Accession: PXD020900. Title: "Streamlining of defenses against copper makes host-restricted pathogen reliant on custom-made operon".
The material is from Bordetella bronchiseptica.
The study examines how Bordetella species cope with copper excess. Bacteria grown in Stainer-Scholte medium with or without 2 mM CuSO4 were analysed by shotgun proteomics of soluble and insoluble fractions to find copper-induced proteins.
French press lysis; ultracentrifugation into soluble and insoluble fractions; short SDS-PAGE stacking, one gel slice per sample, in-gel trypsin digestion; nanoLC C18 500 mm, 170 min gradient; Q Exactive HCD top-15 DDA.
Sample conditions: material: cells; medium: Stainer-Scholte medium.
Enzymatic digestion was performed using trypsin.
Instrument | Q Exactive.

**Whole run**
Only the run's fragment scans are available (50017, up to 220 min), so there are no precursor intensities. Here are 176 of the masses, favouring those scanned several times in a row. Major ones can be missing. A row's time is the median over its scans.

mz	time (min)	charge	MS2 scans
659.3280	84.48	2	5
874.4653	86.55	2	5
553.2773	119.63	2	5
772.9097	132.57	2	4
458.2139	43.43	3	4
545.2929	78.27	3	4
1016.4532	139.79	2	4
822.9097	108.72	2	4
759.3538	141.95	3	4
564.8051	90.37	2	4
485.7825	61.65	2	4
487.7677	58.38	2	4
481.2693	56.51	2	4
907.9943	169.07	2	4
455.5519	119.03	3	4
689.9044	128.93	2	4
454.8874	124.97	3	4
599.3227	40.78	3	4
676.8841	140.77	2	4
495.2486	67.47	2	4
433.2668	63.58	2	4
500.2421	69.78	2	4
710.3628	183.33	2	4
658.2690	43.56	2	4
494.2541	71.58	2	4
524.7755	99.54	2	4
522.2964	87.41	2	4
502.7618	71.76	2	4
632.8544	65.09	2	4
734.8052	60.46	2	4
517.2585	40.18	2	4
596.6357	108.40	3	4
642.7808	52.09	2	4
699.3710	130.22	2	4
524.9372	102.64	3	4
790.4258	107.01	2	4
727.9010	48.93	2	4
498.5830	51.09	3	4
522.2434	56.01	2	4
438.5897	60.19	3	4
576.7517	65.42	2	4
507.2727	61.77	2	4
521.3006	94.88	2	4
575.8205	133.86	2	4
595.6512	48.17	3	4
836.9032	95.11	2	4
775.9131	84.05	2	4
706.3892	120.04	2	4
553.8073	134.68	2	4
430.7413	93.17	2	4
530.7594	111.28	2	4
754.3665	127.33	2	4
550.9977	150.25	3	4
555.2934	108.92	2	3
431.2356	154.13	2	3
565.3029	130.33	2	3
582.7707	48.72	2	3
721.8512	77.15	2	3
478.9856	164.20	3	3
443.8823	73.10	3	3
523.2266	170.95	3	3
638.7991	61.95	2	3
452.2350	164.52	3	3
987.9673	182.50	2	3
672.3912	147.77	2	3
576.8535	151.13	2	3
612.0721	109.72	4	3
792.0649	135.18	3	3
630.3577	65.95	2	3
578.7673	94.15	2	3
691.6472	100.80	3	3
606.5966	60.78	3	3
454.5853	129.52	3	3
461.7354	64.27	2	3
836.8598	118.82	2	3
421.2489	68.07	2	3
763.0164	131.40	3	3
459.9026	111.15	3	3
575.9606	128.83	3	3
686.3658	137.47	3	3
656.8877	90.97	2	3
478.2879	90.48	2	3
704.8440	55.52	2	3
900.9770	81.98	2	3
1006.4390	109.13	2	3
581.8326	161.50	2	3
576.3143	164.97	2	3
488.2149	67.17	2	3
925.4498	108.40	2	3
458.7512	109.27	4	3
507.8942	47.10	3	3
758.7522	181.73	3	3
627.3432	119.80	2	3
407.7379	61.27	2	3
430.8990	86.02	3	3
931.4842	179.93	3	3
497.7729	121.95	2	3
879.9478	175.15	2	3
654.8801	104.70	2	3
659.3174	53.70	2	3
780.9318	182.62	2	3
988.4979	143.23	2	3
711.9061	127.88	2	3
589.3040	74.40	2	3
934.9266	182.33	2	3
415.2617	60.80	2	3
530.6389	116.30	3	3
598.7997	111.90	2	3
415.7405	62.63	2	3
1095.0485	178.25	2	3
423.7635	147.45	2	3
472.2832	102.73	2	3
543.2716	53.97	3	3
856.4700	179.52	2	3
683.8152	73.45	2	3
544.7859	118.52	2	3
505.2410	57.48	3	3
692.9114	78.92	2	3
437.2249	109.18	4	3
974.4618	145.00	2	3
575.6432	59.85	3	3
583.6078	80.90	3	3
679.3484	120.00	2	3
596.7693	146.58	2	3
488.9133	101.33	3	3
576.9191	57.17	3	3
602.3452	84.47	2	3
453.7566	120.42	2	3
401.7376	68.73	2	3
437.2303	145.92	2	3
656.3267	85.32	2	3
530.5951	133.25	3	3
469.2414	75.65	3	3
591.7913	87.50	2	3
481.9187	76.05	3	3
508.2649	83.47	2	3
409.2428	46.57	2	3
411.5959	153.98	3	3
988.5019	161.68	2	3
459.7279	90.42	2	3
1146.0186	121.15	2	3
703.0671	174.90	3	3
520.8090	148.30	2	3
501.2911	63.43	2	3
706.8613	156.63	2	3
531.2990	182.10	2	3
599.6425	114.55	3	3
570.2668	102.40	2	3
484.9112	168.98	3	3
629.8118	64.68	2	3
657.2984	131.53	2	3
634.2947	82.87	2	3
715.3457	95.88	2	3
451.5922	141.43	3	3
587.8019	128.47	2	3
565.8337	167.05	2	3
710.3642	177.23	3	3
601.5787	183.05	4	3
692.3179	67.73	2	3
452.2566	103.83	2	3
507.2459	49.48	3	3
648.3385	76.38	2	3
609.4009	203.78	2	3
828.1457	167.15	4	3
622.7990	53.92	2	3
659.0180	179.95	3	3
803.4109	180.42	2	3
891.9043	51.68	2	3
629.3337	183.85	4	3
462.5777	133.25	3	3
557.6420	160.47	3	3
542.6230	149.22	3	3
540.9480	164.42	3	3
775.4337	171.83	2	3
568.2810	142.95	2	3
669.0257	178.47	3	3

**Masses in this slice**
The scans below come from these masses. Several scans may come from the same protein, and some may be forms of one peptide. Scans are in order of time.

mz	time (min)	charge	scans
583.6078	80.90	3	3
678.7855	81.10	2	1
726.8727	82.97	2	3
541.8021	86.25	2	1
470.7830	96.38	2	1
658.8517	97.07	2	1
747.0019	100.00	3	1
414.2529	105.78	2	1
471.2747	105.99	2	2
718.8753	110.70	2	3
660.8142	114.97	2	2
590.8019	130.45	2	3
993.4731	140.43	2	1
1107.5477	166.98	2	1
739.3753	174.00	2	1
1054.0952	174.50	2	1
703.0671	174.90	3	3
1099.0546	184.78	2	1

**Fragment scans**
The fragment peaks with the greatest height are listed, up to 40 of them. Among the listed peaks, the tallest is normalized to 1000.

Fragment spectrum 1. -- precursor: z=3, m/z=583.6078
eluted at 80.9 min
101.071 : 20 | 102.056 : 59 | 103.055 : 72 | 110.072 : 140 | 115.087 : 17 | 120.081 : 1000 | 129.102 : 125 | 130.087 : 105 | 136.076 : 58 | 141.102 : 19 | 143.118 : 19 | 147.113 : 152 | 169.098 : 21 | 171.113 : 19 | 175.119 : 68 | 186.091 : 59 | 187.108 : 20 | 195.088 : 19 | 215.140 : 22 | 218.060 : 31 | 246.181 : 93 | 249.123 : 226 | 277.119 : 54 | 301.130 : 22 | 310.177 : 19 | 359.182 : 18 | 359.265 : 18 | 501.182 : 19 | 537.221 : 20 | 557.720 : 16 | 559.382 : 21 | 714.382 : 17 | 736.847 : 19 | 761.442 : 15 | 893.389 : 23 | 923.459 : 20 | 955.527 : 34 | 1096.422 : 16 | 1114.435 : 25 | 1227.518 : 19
Top hit: FEGC[Carbamidomethyl]YHGHSDSLLVK
Estimated confidence: very high, 99%
Protein: Glutamate-1-semialdehyde 2,1-aminomutase (hemL, Q7WF71)
Marked peaks:
- 147.113: y1
- 246.181: y2
- 359.265: y3
- 559.382: y5
- 761.442: y7
- 955.527: y9
- 736.847: y13++
- 277.119: b2
- 129.102: y1-H2O
- 130.087: y1-NH3
- 249.123: a2
- 195.088: internal HG
- 218.060: internal GC[Carbamidomethyl]
- 301.130: internal YH
- 102.056: imm. E
- 110.072: imm. H
- 120.081: imm. F
- 136.076: imm. Y

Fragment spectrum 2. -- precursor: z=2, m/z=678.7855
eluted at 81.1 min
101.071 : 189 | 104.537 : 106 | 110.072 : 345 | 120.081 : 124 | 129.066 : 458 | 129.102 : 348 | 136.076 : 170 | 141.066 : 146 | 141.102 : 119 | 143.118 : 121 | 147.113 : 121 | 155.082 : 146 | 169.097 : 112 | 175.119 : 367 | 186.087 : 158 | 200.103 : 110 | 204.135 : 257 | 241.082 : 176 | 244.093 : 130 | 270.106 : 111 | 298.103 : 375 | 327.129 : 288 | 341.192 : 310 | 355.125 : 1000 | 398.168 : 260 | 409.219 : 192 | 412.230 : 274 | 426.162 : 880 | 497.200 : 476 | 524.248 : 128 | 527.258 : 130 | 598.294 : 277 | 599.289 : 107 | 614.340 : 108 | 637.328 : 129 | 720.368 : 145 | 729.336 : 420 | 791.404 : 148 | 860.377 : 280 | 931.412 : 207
Top hit: [Gln->pyro-Glu]-QEGGAAMMADAHGK
Estimated confidence: very high, 99%
Protein: Thiamine pyrophosphate enzyme, N-terminal TPP binding domain protein (L490_1198, A0ABR4RBB1)
Marked peaks:
- 147.113: y1
- 204.135: y2
- 341.192: y3
- 412.230: y4
- 527.258: y5
- 598.294: y6
- 729.336: y7
- 860.377: y8
- 931.412: y9
- 241.082: b2
- 298.103: b3
- 355.125: b4
- 426.162: b5
- 497.200: b6
- 129.102: y1-H2O
- 270.106: a3
- 327.129: a4
- 398.168: a5
- 186.087: internal GGA
- 244.093: internal EGG
- 101.071: imm. Q
- 110.072: imm. H
Probably mixed in: AGADGQAM[Oxidation]IDAYR/2 at m/z 677.81, with b2 129.066, y1 175.119, b3 200.103, y3 409.219, y4 524.248, y5 637.328

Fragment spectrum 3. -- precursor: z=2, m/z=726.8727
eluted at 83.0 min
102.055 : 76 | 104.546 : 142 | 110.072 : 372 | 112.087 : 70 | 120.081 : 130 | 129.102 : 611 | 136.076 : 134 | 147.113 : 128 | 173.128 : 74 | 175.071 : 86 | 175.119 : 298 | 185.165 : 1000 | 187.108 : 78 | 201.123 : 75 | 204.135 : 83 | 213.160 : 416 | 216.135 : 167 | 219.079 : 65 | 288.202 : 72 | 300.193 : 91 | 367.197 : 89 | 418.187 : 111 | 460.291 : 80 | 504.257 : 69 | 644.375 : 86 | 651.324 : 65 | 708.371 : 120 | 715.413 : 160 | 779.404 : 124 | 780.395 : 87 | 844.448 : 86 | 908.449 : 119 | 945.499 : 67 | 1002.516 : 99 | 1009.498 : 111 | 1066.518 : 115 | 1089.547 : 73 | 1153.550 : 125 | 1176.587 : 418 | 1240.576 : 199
Top hit: LVSSGTEATM[Oxidation]TAIR
Estimated confidence: very high, 99%
Protein: Glutamate-1-semialdehyde 2,1-aminomutase (hemL, Q7WF71)
Marked peaks:
- 175.119: y1
- 288.202: y2
- 460.291: y4
- 708.371: y6
- 779.404: y7
- 908.449: y8
- 1009.498: y9
- 1066.518: y10
- 1153.550: y11
- 1240.576: y12
- 213.160: b2
- 300.193: b3
- 644.375: y6-CH4SO
- 715.413: y7-CH4SO
- 844.448: y8-CH4SO
- 945.499: y9-CH4SO
- 1002.516: y10-CH4SO
- 1089.547: y11-CH4SO
- 1176.587: y12-CH4SO
- 185.165: a2
- 175.071: internal SS
- 187.108: internal VS
- 102.055: imm. E
- 112.087: imm. R-NH3

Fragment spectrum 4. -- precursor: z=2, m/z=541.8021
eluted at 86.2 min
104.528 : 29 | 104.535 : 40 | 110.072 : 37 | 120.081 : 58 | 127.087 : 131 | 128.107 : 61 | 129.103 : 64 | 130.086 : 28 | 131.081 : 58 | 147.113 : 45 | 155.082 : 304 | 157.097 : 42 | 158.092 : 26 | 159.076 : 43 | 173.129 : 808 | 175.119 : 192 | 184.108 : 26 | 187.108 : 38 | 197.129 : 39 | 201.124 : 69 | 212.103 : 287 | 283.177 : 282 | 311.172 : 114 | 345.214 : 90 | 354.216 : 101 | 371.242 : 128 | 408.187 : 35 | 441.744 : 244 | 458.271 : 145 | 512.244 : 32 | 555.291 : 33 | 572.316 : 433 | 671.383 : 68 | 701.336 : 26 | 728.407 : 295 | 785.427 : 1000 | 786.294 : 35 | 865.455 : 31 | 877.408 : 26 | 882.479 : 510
Top hit: SIPGGVNSPVR
Estimated confidence: very high, 99%
Protein: Glutamate-1-semialdehyde 2,1-aminomutase (hemL, Q7WF71)
Marked peaks:
- 175.119: y1
- 371.242: y3
- 458.271: y4
- 572.316: y5
- 671.383: y6
- 728.407: y7
- 785.427: y8
- 882.479: y9
- 441.744: y9++
- 201.124: b2
- 158.092: y1-NH3
- 354.216: y3-NH3
- 555.291: y5-NH3
- 865.455: y9-NH3
- 173.129: a2
- 127.087: internal PG-CO
- 129.103: internal GV-CO
- 155.082: internal PG
- 157.097: internal GV
- 197.129: internal PV
- 212.103: internal PGG
- 311.172: internal PGGV
- 512.244: internal PGGVNS

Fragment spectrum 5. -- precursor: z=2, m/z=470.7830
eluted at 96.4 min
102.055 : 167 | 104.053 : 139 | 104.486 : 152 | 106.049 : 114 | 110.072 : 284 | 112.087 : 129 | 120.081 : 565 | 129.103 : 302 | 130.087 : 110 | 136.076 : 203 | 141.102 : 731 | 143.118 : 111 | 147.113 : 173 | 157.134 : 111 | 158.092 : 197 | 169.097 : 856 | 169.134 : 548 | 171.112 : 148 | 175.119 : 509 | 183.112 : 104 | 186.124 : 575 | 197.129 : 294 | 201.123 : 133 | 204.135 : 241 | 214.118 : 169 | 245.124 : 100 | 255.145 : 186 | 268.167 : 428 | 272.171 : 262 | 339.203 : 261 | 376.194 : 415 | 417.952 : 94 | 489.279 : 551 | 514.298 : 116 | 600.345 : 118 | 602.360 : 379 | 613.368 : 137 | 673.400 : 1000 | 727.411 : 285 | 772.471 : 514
Top hit: APVAILGGSR
Estimated confidence: very high, 99%
Protein: Thiamine pyrophosphate enzyme, N-terminal TPP binding domain protein (L490_1198, A0ABR4RBB1)
Marked peaks:
- 175.119: y1
- 376.194: y4
- 489.279: y5
- 602.360: y6
- 673.400: y7
- 772.471: y8
- 169.097: b2
- 268.167: b3
- 339.203: b4
- 158.092: y1-NH3
- 245.124: y2-NH3
- 141.102: a2
- 143.118: internal VA-CO
- 169.134: internal PV-CO
- 171.112: internal VA
- 197.129: internal PV
- 112.087: imm. R-NH3

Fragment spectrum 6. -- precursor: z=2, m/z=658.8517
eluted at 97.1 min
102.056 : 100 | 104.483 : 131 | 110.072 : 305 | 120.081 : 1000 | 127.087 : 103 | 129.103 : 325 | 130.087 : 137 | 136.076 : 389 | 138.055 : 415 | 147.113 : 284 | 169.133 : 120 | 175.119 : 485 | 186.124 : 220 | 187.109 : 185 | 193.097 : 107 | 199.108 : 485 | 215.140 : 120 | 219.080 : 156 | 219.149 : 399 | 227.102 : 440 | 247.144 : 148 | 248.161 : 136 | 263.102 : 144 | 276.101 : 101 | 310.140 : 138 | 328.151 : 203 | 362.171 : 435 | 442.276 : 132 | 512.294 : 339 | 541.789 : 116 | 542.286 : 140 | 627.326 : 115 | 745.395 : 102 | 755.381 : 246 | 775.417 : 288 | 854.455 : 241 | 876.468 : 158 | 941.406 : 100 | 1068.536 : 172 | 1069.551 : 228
Top hit: PETITPSTTLEK
Estimated confidence: high, 90%
Protein: Thiamine pyrophosphate enzyme, N-terminal TPP binding domain protein (L490_1198, A0ABR4RBB1)
Marked peaks:
- 147.113: y1
- 775.417: y7
- 876.468: y8
- 227.102: b2
- 328.151: b3
- 542.286: b5
- 129.103: y1-H2O
- 130.087: y1-NH3
- 310.140: b3-H2O
- 199.108: a2
- 102.056: imm. E

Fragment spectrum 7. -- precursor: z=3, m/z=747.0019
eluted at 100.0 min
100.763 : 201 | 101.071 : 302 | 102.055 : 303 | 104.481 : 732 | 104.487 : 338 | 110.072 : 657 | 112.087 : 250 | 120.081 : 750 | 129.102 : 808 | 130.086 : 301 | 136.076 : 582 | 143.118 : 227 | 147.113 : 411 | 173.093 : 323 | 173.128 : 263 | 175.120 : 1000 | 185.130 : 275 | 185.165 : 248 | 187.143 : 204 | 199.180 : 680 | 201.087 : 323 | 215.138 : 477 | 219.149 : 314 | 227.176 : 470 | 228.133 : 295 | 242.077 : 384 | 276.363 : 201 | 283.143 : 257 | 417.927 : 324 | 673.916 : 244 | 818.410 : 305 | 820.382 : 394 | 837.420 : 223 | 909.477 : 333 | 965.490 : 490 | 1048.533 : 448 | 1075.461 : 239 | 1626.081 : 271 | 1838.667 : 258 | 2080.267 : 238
Top hit: none found

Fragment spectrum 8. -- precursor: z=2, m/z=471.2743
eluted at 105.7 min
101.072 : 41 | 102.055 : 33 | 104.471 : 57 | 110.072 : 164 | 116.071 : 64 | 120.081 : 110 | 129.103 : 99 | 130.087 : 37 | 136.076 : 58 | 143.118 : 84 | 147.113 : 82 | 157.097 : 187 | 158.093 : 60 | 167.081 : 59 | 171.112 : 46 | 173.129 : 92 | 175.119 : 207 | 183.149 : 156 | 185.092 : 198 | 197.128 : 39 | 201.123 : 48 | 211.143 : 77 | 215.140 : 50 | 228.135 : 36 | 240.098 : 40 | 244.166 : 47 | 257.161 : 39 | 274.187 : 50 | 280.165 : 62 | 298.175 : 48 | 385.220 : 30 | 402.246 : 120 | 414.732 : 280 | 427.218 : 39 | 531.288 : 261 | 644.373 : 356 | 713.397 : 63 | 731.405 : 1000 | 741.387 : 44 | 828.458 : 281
Top hit: LPSLEQVR
Estimated confidence: very high, 99%
Protein: Glutamate-1-semialdehyde 2,1-aminomutase (hemL, Q7WF71)
Marked peaks:
- 175.119: y1
- 274.187: y2
- 402.246: y3
- 531.288: y4
- 644.373: y5
- 731.405: y6
- 828.458: y7
- 414.732: y7++
- 211.143: b2
- 298.175: b3
- 158.093: y1-NH3
- 257.161: y2-NH3
- 385.220: y3-NH3
- 713.397: y6-H2O
- 280.165: b3-H2O
- 183.149: a2
- 157.097: internal PS-CO
- 167.081: internal PS-H2O
- 173.129: internal SL-CO
- 185.092: internal PS
- 201.123: internal SL
- 228.135: internal QV
- 427.218: internal PSLE
- 101.072: imm. Q
- 102.055: imm. E

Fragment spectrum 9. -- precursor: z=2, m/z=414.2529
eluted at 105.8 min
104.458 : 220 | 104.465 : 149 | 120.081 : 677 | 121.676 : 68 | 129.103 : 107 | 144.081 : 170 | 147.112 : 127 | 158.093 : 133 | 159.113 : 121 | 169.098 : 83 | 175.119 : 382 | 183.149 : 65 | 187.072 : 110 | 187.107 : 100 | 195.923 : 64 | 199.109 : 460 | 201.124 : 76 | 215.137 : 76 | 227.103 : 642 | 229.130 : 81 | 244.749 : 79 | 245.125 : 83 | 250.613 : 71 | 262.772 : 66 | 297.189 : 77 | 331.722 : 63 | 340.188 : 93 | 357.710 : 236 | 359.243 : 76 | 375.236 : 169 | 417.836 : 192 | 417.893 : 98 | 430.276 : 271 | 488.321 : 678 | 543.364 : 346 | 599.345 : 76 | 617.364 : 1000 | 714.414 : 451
Top hit: IPELISR
Estimated confidence: very high, 99%
Protein: Thiamine pyrophosphate enzyme, N-terminal TPP binding domain protein (L490_1198, A0ABR4RBB1)
Marked peaks:
- 175.119: y1
- 375.236: y3
- 488.321: y4
- 617.364: y5
- 714.414: y6
- 357.710: y6++
- 340.188: b3
- 158.093: y1-NH3
- 245.125: y2-NH3
- 599.345: y5-H2O
- 183.149: a2
- 199.109: internal PE-CO
- 201.124: internal IS
- 227.103: internal PE

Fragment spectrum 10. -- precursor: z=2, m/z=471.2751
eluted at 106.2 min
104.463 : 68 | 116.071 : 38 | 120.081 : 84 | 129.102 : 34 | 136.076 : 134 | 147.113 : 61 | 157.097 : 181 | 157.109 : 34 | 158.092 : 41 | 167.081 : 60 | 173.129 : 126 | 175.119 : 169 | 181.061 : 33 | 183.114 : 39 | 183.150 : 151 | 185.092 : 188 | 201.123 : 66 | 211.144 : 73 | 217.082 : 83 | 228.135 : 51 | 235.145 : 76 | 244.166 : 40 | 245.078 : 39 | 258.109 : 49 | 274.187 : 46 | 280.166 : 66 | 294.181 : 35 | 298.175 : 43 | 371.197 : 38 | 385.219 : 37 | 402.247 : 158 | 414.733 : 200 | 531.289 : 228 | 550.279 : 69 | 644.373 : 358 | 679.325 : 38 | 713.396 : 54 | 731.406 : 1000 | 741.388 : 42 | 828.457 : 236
The same precursor as scan 8. Recurring here: that scan's y1, y2, y3, y4, y5, y6, y7 and y7++.
Top hit: LPSLEQVR
Estimated confidence: very high, 99%
Protein: Glutamate-1-semialdehyde 2,1-aminomutase (hemL, Q7WF71)
Marked peaks:
- 175.119: y1
- 274.187: y2
- 402.247: y3
- 531.289: y4
- 644.373: y5
- 731.406: y6
- 828.457: y7
- 414.733: y7++
- 211.144: b2
- 298.175: b3
- 157.109: y1-H2O
- 158.092: y1-NH3
- 385.219: y3-NH3
- 713.396: y6-H2O
- 280.166: b3-H2O
- 183.150: a2
- 157.097: internal PS-CO
- 167.081: internal PS-H2O
- 173.129: internal SL-CO
- 183.114: internal SL-H2O
- 185.092: internal PS
- 201.123: internal SL
- 228.135: internal QV
- 258.109: internal EQ

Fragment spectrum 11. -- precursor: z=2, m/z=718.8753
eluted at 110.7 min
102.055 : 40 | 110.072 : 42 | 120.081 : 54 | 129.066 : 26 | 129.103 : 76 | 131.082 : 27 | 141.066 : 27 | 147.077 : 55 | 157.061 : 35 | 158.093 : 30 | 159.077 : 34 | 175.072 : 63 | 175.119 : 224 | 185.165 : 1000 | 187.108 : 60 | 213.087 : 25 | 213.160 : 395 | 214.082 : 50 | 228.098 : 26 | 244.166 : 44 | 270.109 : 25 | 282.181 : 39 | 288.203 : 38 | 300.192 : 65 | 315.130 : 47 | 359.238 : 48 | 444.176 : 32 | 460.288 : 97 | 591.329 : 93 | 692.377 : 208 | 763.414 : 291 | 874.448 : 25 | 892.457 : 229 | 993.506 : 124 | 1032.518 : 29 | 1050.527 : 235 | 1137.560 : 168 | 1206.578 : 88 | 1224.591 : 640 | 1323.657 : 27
Relative to scan 3, this peptide measures about 15.99 Da lighter. Shared peaks include that scan's b2, b3, y1, y2 and y4. Moved by the same mass: that scan's y6 to 692.377, y7 to 763.414, y8 to 892.457, y9 to 993.506, y10 to 1050.527.
Top hit: LVSSGTEATMTAIR
Estimated confidence: very high, 99%
Protein: Glutamate-1-semialdehyde 2,1-aminomutase (hemL, Q7WF71)
Marked peaks:
- 175.119: y1
- 288.203: y2
- 359.238: y3
- 460.288: y4
- 591.329: y5
- 692.377: y6
- 763.414: y7
- 892.457: y8
- 993.506: y9
- 1050.527: y10
- 1137.560: y11
- 1224.591: y12
- 1323.657: y13
- 213.160: b2
- 300.192: b3
- 158.093: y1-NH3
- 874.448: y8-H2O
- 1032.518: y10-H2O
- 1206.578: y12-H2O
- 282.181: b3-H2O
- 185.165: a2
- 131.082: internal GT-CO
- 141.066: internal GT-H2O
- 147.077: internal SS-CO
- 157.061: internal SS-H2O
- 159.077: internal GT
- 175.072: internal SS
- 187.108: internal VS
- 102.055: imm. E

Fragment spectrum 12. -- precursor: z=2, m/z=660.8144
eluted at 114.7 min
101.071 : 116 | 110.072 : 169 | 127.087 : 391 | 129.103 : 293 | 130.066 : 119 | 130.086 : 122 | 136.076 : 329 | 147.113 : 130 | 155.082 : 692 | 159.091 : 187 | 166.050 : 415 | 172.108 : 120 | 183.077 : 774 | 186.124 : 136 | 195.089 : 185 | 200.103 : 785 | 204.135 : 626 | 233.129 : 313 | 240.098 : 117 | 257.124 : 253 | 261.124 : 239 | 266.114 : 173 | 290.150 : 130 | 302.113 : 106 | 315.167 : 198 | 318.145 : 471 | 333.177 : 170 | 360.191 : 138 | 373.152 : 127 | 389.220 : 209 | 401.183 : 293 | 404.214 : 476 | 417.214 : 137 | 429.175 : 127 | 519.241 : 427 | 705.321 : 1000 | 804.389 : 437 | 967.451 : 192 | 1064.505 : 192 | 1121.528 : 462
Top hit: AQGPYVWDAEGK
Estimated confidence: very high, 99%
Protein: Glutamate-1-semialdehyde 2,1-aminomutase (hemL, Q7WF71)
Marked peaks:
- 147.113: y1
- 204.135: y2
- 333.177: y3
- 404.214: y4
- 519.241: y5
- 705.321: y6
- 804.389: y7
- 967.451: y8
- 1064.505: y9
- 1121.528: y10
- 200.103: b2
- 257.124: b3
- 129.103: y1-H2O
- 130.086: y1-NH3
- 186.124: y2-H2O
- 315.167: y3-H2O
- 183.077: b2-NH3
- 240.098: b3-NH3
- 172.108: a2
- 127.087: internal GP-CO
- 155.082: internal GP
- 233.129: internal PY-CO
- 261.124: internal PY
- 302.113: internal WD
- 318.145: internal GPY
- 360.191: internal PYV
- 373.152: internal WDA
- 401.183: internal VWD
- 417.214: internal GPYV
- 101.071: imm. Q
- 136.076: imm. Y
- 159.091: imm. W

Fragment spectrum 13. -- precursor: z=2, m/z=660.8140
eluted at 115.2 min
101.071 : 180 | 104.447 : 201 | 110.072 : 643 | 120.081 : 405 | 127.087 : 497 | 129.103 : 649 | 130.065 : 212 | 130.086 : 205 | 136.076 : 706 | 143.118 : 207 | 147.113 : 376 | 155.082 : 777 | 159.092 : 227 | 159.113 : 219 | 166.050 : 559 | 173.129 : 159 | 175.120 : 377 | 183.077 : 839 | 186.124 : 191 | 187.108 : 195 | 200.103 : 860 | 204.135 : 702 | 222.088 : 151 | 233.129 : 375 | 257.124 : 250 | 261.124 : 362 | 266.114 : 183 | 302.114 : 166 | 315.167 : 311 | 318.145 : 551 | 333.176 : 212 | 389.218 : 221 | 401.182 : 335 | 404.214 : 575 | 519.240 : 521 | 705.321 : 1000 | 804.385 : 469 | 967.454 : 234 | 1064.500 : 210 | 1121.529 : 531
The same precursor as scan 12. Recurring here: that scan's y3, y4, y5, y6, y7, y8, y9 and y10.
Top hit: AQGPYVWDAEGK
Estimated confidence: very high, 99%
Protein: Glutamate-1-semialdehyde 2,1-aminomutase (hemL, Q7WF71)
Marked peaks:
- 147.113: y1
- 204.135: y2
- 333.176: y3
- 404.214: y4
- 519.240: y5
- 705.321: y6
- 804.385: y7
- 967.454: y8
- 1064.500: y9
- 1121.529: y10
- 200.103: b2
- 257.124: b3
- 129.103: y1-H2O
- 130.086: y1-NH3
- 186.124: y2-H2O
- 187.108: y2-NH3
- 315.167: y3-H2O
- 183.077: b2-NH3
- 127.087: internal GP-CO
- 155.082: internal GP
- 233.129: internal PY-CO
- 261.124: internal PY
- 302.114: internal WD
- 318.145: internal GPY
- 401.182: internal VWD
- 101.071: imm. Q
- 136.076: imm. Y
- 159.092: imm. W

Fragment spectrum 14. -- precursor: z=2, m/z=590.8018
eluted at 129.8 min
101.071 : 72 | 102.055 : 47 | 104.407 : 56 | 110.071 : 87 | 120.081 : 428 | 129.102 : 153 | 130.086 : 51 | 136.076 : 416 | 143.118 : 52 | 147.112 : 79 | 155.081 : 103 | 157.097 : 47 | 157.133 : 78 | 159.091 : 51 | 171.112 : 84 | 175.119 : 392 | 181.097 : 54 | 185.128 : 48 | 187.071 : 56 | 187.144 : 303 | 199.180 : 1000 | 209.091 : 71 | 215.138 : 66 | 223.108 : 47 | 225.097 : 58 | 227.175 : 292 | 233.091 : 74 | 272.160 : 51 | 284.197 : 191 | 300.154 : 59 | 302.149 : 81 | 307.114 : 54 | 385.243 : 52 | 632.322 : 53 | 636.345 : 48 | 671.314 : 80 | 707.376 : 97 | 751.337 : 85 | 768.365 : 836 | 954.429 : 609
Top hit: LIGEPGFYER
Estimated confidence: very high, 99%
Protein: Glutamate-1-semialdehyde 2,1-aminomutase (hemL, Q7WF71)
Marked peaks:
- 175.119: y1
- 671.314: y5
- 768.365: y6
- 954.429: y8
- 227.175: b2
- 284.197: b3
- 751.337: y6-NH3
- 199.180: a2
- 143.118: internal IG-CO
- 155.081: internal PG
- 171.112: internal IG
- 187.071: internal GE
- 300.154: internal IGE
- 302.149: internal PGF
- 102.055: imm. E
- 120.081: imm. F
- 136.076: imm. Y

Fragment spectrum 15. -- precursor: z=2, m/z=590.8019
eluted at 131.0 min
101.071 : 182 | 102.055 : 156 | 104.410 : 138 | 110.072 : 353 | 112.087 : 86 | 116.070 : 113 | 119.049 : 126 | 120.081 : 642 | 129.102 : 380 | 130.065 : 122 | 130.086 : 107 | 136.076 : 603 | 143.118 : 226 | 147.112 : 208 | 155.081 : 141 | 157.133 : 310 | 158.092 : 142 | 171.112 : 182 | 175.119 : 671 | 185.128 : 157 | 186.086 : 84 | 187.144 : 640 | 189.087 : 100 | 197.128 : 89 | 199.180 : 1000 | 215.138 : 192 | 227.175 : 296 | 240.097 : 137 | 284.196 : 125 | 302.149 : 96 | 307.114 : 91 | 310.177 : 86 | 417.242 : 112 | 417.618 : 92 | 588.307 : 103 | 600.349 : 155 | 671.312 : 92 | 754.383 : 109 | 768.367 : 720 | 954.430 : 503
Same precursor as scan 14. The peaks in common include that scan's b2, b3, y1, y5, y6 and y8.
Top hit: LIGEPGFYER
Estimated confidence: very high, 99%
Protein: Glutamate-1-semialdehyde 2,1-aminomutase (hemL, Q7WF71)
Marked peaks:
- 175.119: y1
- 671.312: y5
- 768.367: y6
- 954.430: y8
- 227.175: b2
- 284.196: b3
- 158.092: y1-NH3
- 199.180: a2
- 143.118: internal IG-CO
- 155.081: internal PG
- 171.112: internal IG
- 302.149: internal PGF
- 102.055: imm. E
- 112.087: imm. R-NH3
- 120.081: imm. F
- 136.076: imm. Y

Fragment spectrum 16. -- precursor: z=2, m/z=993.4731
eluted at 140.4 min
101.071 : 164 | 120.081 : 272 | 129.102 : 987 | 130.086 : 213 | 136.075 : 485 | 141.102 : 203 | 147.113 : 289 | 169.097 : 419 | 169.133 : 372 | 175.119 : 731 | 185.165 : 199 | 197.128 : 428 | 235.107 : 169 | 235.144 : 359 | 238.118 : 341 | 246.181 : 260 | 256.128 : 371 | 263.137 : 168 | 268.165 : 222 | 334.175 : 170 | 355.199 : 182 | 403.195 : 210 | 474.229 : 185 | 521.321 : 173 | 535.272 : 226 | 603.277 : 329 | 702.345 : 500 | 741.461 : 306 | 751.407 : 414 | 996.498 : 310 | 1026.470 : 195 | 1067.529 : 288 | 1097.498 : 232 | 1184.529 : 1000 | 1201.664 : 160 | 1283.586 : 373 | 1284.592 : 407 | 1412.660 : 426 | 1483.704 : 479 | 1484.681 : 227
Top hit: VPASFAEVSAC[Carbamidomethyl]DTEAFKR with an M+1 precursor
Estimated confidence: very high, 99%
Protein: Glutamate-1-semialdehyde 2,1-aminomutase (hemL, Q7WF71)
Marked peaks:
- 175.119: y1
- 521.321: y4
- 751.407: y6
- 1026.470: y8
- 1097.498: y9
- 1184.529: y10
- 1283.586: y11
- 1412.660: y12
- 1483.704: y13
- 197.128: b2
- 268.165: b3
- 355.199: b4
- 702.345: b7
- 169.133: a2
- 141.102: internal PA-CO
- 169.097: internal PA
- 235.107: internal SF
- 238.118: internal PAS-H2O
- 256.128: internal PAS
- 403.195: internal PASF
- 603.277: internal PASFAE
- 120.081: imm. F
- 1284.592: y11 M+1

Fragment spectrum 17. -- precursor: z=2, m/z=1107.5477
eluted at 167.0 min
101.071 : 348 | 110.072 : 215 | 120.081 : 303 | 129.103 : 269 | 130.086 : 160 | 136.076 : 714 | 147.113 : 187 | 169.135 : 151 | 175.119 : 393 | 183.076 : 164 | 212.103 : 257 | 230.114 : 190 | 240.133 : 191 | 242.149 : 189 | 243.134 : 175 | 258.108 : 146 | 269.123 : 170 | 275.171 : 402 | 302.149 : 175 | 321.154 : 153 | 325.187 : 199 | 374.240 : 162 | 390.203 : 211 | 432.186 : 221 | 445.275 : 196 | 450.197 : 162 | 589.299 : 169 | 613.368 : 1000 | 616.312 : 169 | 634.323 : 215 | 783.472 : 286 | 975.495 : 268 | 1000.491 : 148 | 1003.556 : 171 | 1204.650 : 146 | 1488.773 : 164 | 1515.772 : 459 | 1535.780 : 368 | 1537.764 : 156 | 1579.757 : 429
Top hit: YGTQLAPTSGSM[Oxidation]GYGLPAAVGAK with an M+1 precursor
Estimated confidence: high, 90%
Protein: Thiamine pyrophosphate enzyme, N-terminal TPP binding domain protein (L490_1198, A0ABR4RBB1)
Marked peaks:
- 147.113: y1
- 275.171: y3
- 374.240: y4
- 445.275: y5
- 613.368: y7
- 783.472: y9
- 1003.556: y11
- 450.197: b4
- 634.323: b6
- 129.103: y1-H2O
- 130.086: y1-NH3
- 1515.772: y17-CH4SO
- 432.186: b4-H2O
- 616.312: b6-H2O
- 212.103: internal TQ-H2O
- 230.114: internal TQ
- 240.133: internal PAA
- 242.149: internal QL
- 101.071: imm. Q
- 136.076: imm. Y

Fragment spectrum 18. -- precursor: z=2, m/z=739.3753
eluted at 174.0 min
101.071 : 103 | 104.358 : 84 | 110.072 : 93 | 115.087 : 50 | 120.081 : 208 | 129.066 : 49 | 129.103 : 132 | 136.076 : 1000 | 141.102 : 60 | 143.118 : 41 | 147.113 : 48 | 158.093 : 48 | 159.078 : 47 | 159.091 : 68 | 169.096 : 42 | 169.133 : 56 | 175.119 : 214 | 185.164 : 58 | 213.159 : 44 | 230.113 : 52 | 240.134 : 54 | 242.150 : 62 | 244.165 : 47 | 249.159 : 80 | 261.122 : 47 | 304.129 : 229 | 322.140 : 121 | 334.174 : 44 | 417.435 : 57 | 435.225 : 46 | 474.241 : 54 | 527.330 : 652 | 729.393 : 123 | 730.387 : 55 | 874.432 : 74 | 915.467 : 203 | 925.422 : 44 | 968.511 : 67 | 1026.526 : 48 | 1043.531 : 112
Top hit: ASYLQWSDPAAIR
Estimated confidence: very high, 99%
Protein: Thiamine pyrophosphate enzyme, N-terminal TPP binding domain protein (L490_1198, A0ABR4RBB1)
Marked peaks:
- 175.119: y1
- 527.330: y5
- 729.393: y7
- 915.467: y8
- 1043.531: y9
- 159.078: b2
- 322.140: b3
- 435.225: b4
- 158.093: y1-NH3
- 304.129: b3-H2O
- 141.102: internal PA-CO
- 169.096: internal PA
- 240.134: internal PAA
- 242.150: internal LQ
- 101.071: imm. Q
- 136.076: imm. Y
- 159.091: imm. W

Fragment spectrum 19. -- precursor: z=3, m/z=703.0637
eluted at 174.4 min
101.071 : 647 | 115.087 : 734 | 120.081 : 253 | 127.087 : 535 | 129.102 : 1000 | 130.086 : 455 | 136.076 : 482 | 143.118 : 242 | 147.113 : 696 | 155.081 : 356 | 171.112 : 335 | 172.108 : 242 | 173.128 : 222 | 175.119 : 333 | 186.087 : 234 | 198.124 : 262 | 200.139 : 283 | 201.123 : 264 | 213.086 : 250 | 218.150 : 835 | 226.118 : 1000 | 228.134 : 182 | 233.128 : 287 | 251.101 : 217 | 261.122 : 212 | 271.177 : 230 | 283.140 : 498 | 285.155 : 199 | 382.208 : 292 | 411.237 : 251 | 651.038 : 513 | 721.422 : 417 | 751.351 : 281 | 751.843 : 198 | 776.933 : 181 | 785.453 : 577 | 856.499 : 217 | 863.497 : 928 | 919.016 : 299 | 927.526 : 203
Top hit: VGPQGVQGLTGVRPDLTTLAK
Estimated confidence: high, 90%
Protein: Glutamate-1-semialdehyde 2,1-aminomutase (hemL, Q7WF71)
Marked peaks:
- 147.113: y1
- 218.150: y2
- 721.422: y14++
- 785.453: y15++
- 863.497: y17++
- 927.526: y18++
- 651.038: y19+++
- 382.208: b4
- 130.086: y1-NH3
- 200.139: y2-H2O
- 201.123: y2-NH3
- 776.933: y15-NH3++
- 919.016: y18-NH3++
- 129.102: a2
- 283.140: internal GPQ
- 285.155: internal QGV
- 101.071: imm. Q

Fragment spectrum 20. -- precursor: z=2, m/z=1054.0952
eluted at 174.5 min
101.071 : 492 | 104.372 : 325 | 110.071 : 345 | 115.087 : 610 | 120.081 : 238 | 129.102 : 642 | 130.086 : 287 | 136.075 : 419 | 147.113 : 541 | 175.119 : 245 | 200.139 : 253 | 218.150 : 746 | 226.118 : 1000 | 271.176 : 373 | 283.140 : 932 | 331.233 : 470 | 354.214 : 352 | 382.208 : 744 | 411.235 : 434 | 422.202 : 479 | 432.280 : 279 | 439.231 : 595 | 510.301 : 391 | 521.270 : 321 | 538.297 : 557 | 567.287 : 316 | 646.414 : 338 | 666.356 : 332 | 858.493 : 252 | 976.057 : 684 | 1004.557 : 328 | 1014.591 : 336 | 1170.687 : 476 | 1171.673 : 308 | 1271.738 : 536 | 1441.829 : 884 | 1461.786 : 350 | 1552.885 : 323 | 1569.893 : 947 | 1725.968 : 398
The same neutral mass as scan 19, at another charge and at about the same time. Shared peaks include scan 19's b4, y1 and y2.
Top hit: VGPQGVQGLTGVRPDLTTLAK
Estimated confidence: very high, 99%
Protein: Glutamate-1-semialdehyde 2,1-aminomutase (hemL, Q7WF71)
Marked peaks:
- 147.113: y1
- 218.150: y2
- 331.233: y3
- 432.280: y4
- 646.414: y6
- 858.493: y8
- 1014.591: y9
- 1170.687: y11
- 1271.738: y12
- 1441.829: y14
- 1569.893: y15
- 1725.968: y17
- 976.057: y19++
- 1004.557: y20++
- 382.208: b4
- 439.231: b5
- 538.297: b6
- 666.356: b7
- 1461.786: b15
- 130.086: y1-NH3
- 200.139: y2-H2O
- 1552.885: y15-NH3
- 422.202: b5-NH3
- 521.270: b6-NH3
- 129.102: a2
- 354.214: a4
- 411.235: a5
- 510.301: a6
- 226.118: internal PQ
- 283.140: internal GPQ
- 567.287: internal PQGVQG
- 101.071: imm. Q

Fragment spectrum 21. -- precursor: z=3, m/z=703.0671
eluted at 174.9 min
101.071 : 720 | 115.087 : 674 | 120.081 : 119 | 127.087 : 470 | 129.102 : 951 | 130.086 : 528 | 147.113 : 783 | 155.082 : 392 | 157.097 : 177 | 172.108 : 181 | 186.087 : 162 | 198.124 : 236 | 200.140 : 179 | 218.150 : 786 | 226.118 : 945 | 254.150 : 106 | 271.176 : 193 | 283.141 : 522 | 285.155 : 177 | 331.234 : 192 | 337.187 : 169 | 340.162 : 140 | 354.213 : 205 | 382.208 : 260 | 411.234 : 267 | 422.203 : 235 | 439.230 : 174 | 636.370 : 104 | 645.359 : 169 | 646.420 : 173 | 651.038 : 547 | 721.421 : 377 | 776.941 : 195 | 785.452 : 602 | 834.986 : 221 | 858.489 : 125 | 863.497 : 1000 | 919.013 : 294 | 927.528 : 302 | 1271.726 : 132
The same neutral mass as scan 20, at another charge and at about the same time. Shared peaks include scan 20's b4, b5, y1, y2, y3, y6, y8 and y12.
Top hit: VGPQGVQGLTGVRPDLTTLAK
Estimated confidence: very high, 99%
Protein: Glutamate-1-semialdehyde 2,1-aminomutase (hemL, Q7WF71)
Marked peaks:
- 147.113: y1
- 218.150: y2
- 331.234: y3
- 646.420: y6
- 858.489: y8
- 1271.726: y12
- 636.370: y12++
- 721.421: y14++
- 785.452: y15++
- 834.986: y16++
- 863.497: y17++
- 927.528: y18++
- 651.038: y19+++
- 157.097: b2
- 254.150: b3
- 382.208: b4
- 439.230: b5
- 130.086: y1-NH3
- 200.140: y2-H2O
- 776.941: y15-NH3++
- 919.013: y18-NH3++
- 422.203: b5-NH3
- 129.102: a2
- 354.213: a4
- 411.234: a5
- 127.087: internal GP-CO
- 155.082: internal GP
- 186.087: internal QG
- 198.124: internal PQ-CO
- 226.118: internal PQ
- 283.141: internal GPQ
- 285.155: internal QGV
- 340.162: internal GPQG
- 101.071: imm. Q

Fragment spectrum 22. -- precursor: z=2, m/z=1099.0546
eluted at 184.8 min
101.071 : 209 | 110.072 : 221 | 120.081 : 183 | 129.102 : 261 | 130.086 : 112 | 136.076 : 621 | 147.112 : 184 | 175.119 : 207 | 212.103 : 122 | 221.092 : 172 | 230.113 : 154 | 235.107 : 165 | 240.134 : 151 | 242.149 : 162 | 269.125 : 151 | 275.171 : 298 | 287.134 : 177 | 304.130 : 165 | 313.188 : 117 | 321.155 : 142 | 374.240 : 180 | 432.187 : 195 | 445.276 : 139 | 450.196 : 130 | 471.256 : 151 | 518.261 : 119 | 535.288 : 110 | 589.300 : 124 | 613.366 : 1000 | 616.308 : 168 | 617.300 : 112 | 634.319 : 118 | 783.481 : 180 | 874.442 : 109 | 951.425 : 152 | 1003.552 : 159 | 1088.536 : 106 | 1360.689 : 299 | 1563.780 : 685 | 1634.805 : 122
Top hit: YGTQLAPTSGSMGYGLPAAVGAK
Estimated confidence: very high, 99%
Protein: Thiamine pyrophosphate enzyme, N-terminal TPP binding domain protein (L490_1198, A0ABR4RBB1)
Marked peaks:
- 147.112: y1
- 275.171: y3
- 374.240: y4
- 445.276: y5
- 613.366: y7
- 783.481: y9
- 1003.552: y11
- 1563.780: y17
- 1634.805: y18
- 874.442: y19++
- 221.092: b2
- 450.196: b4
- 634.319: b6
- 129.102: y1-H2O
- 130.086: y1-NH3
- 304.130: b3-H2O
- 432.187: b4-H2O
- 616.308: b6-H2O
- 617.300: b6-NH3
- 212.103: internal TQ-H2O
- 230.113: internal TQ
- 240.134: internal PAA
- 242.149: internal QL
- 269.125: internal GTQ-H2O
- 287.134: internal GTQ
- 313.188: internal QLA
- 101.071: imm. Q
- 136.076: imm. Y

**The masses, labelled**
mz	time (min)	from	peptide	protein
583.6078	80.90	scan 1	FEGC[Carbamidomethyl]YHGHSDSLLVK	hemL
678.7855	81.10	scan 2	[Gln->pyro-Glu]-QEGGAAMMADAHGK	Thiamine pyrophosphate enzyme, N-terminal TPP binding domain protein (A0ABR4RBB1)
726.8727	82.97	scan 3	LVSSGTEATM[Oxidation]TAIR	hemL
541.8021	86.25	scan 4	SIPGGVNSPVR	hemL
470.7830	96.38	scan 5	APVAILGGSR	Thiamine pyrophosphate enzyme, N-terminal TPP binding domain protein (A0ABR4RBB1)
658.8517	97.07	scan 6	PETITPSTTLEK	Thiamine pyrophosphate enzyme, N-terminal TPP binding domain protein (A0ABR4RBB1)
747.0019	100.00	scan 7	no label	-
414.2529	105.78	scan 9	IPELISR	Thiamine pyrophosphate enzyme, N-terminal TPP binding domain protein (A0ABR4RBB1)
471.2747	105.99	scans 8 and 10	LPSLEQVR	hemL
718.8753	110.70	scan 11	LVSSGTEATMTAIR	hemL
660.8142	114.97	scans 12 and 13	AQGPYVWDAEGK	hemL
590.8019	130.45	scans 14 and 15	LIGEPGFYER	hemL
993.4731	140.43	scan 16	VPASFAEVSAC[Carbamidomethyl]DTEAFKR with an M+1 precursor	hemL
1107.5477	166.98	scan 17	YGTQLAPTSGSM[Oxidation]GYGLPAAVGAK with an M+1 precursor	Thiamine pyrophosphate enzyme, N-terminal TPP binding domain protein (A0ABR4RBB1)
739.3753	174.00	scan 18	ASYLQWSDPAAIR	Thiamine pyrophosphate enzyme, N-terminal TPP binding domain protein (A0ABR4RBB1)
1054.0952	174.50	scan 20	VGPQGVQGLTGVRPDLTTLAK	hemL
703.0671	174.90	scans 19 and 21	VGPQGVQGLTGVRPDLTTLAK	hemL
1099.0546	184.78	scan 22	YGTQLAPTSGSMGYGLPAAVGAK	Thiamine pyrophosphate enzyme, N-terminal TPP binding domain protein (A0ABR4RBB1)

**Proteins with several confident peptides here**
- Scans 1, 3, 4, 8, 10, 11, 12, 13, 14, 15, 16, 19, 20 and 21: 8 peptides of Glutamate-1-semialdehyde 2,1-aminomutase (hemL, Q7WF71). These scans cover residues 14-24, 39-50, 103-124, 138-152, 245-265, 314-323 and 363-380 of its 427 residues.
- Scans 2, 5, 6, 9, 17, 18 and 22: 6 peptides of Thiamine pyrophosphate enzyme, N-terminal TPP binding domain protein (L490_1198, A0ABR4RBB1). These scans cover residues 57-70, 145-151, 209-218, 355-367, 411-433 and 544-555 of its 564 residues.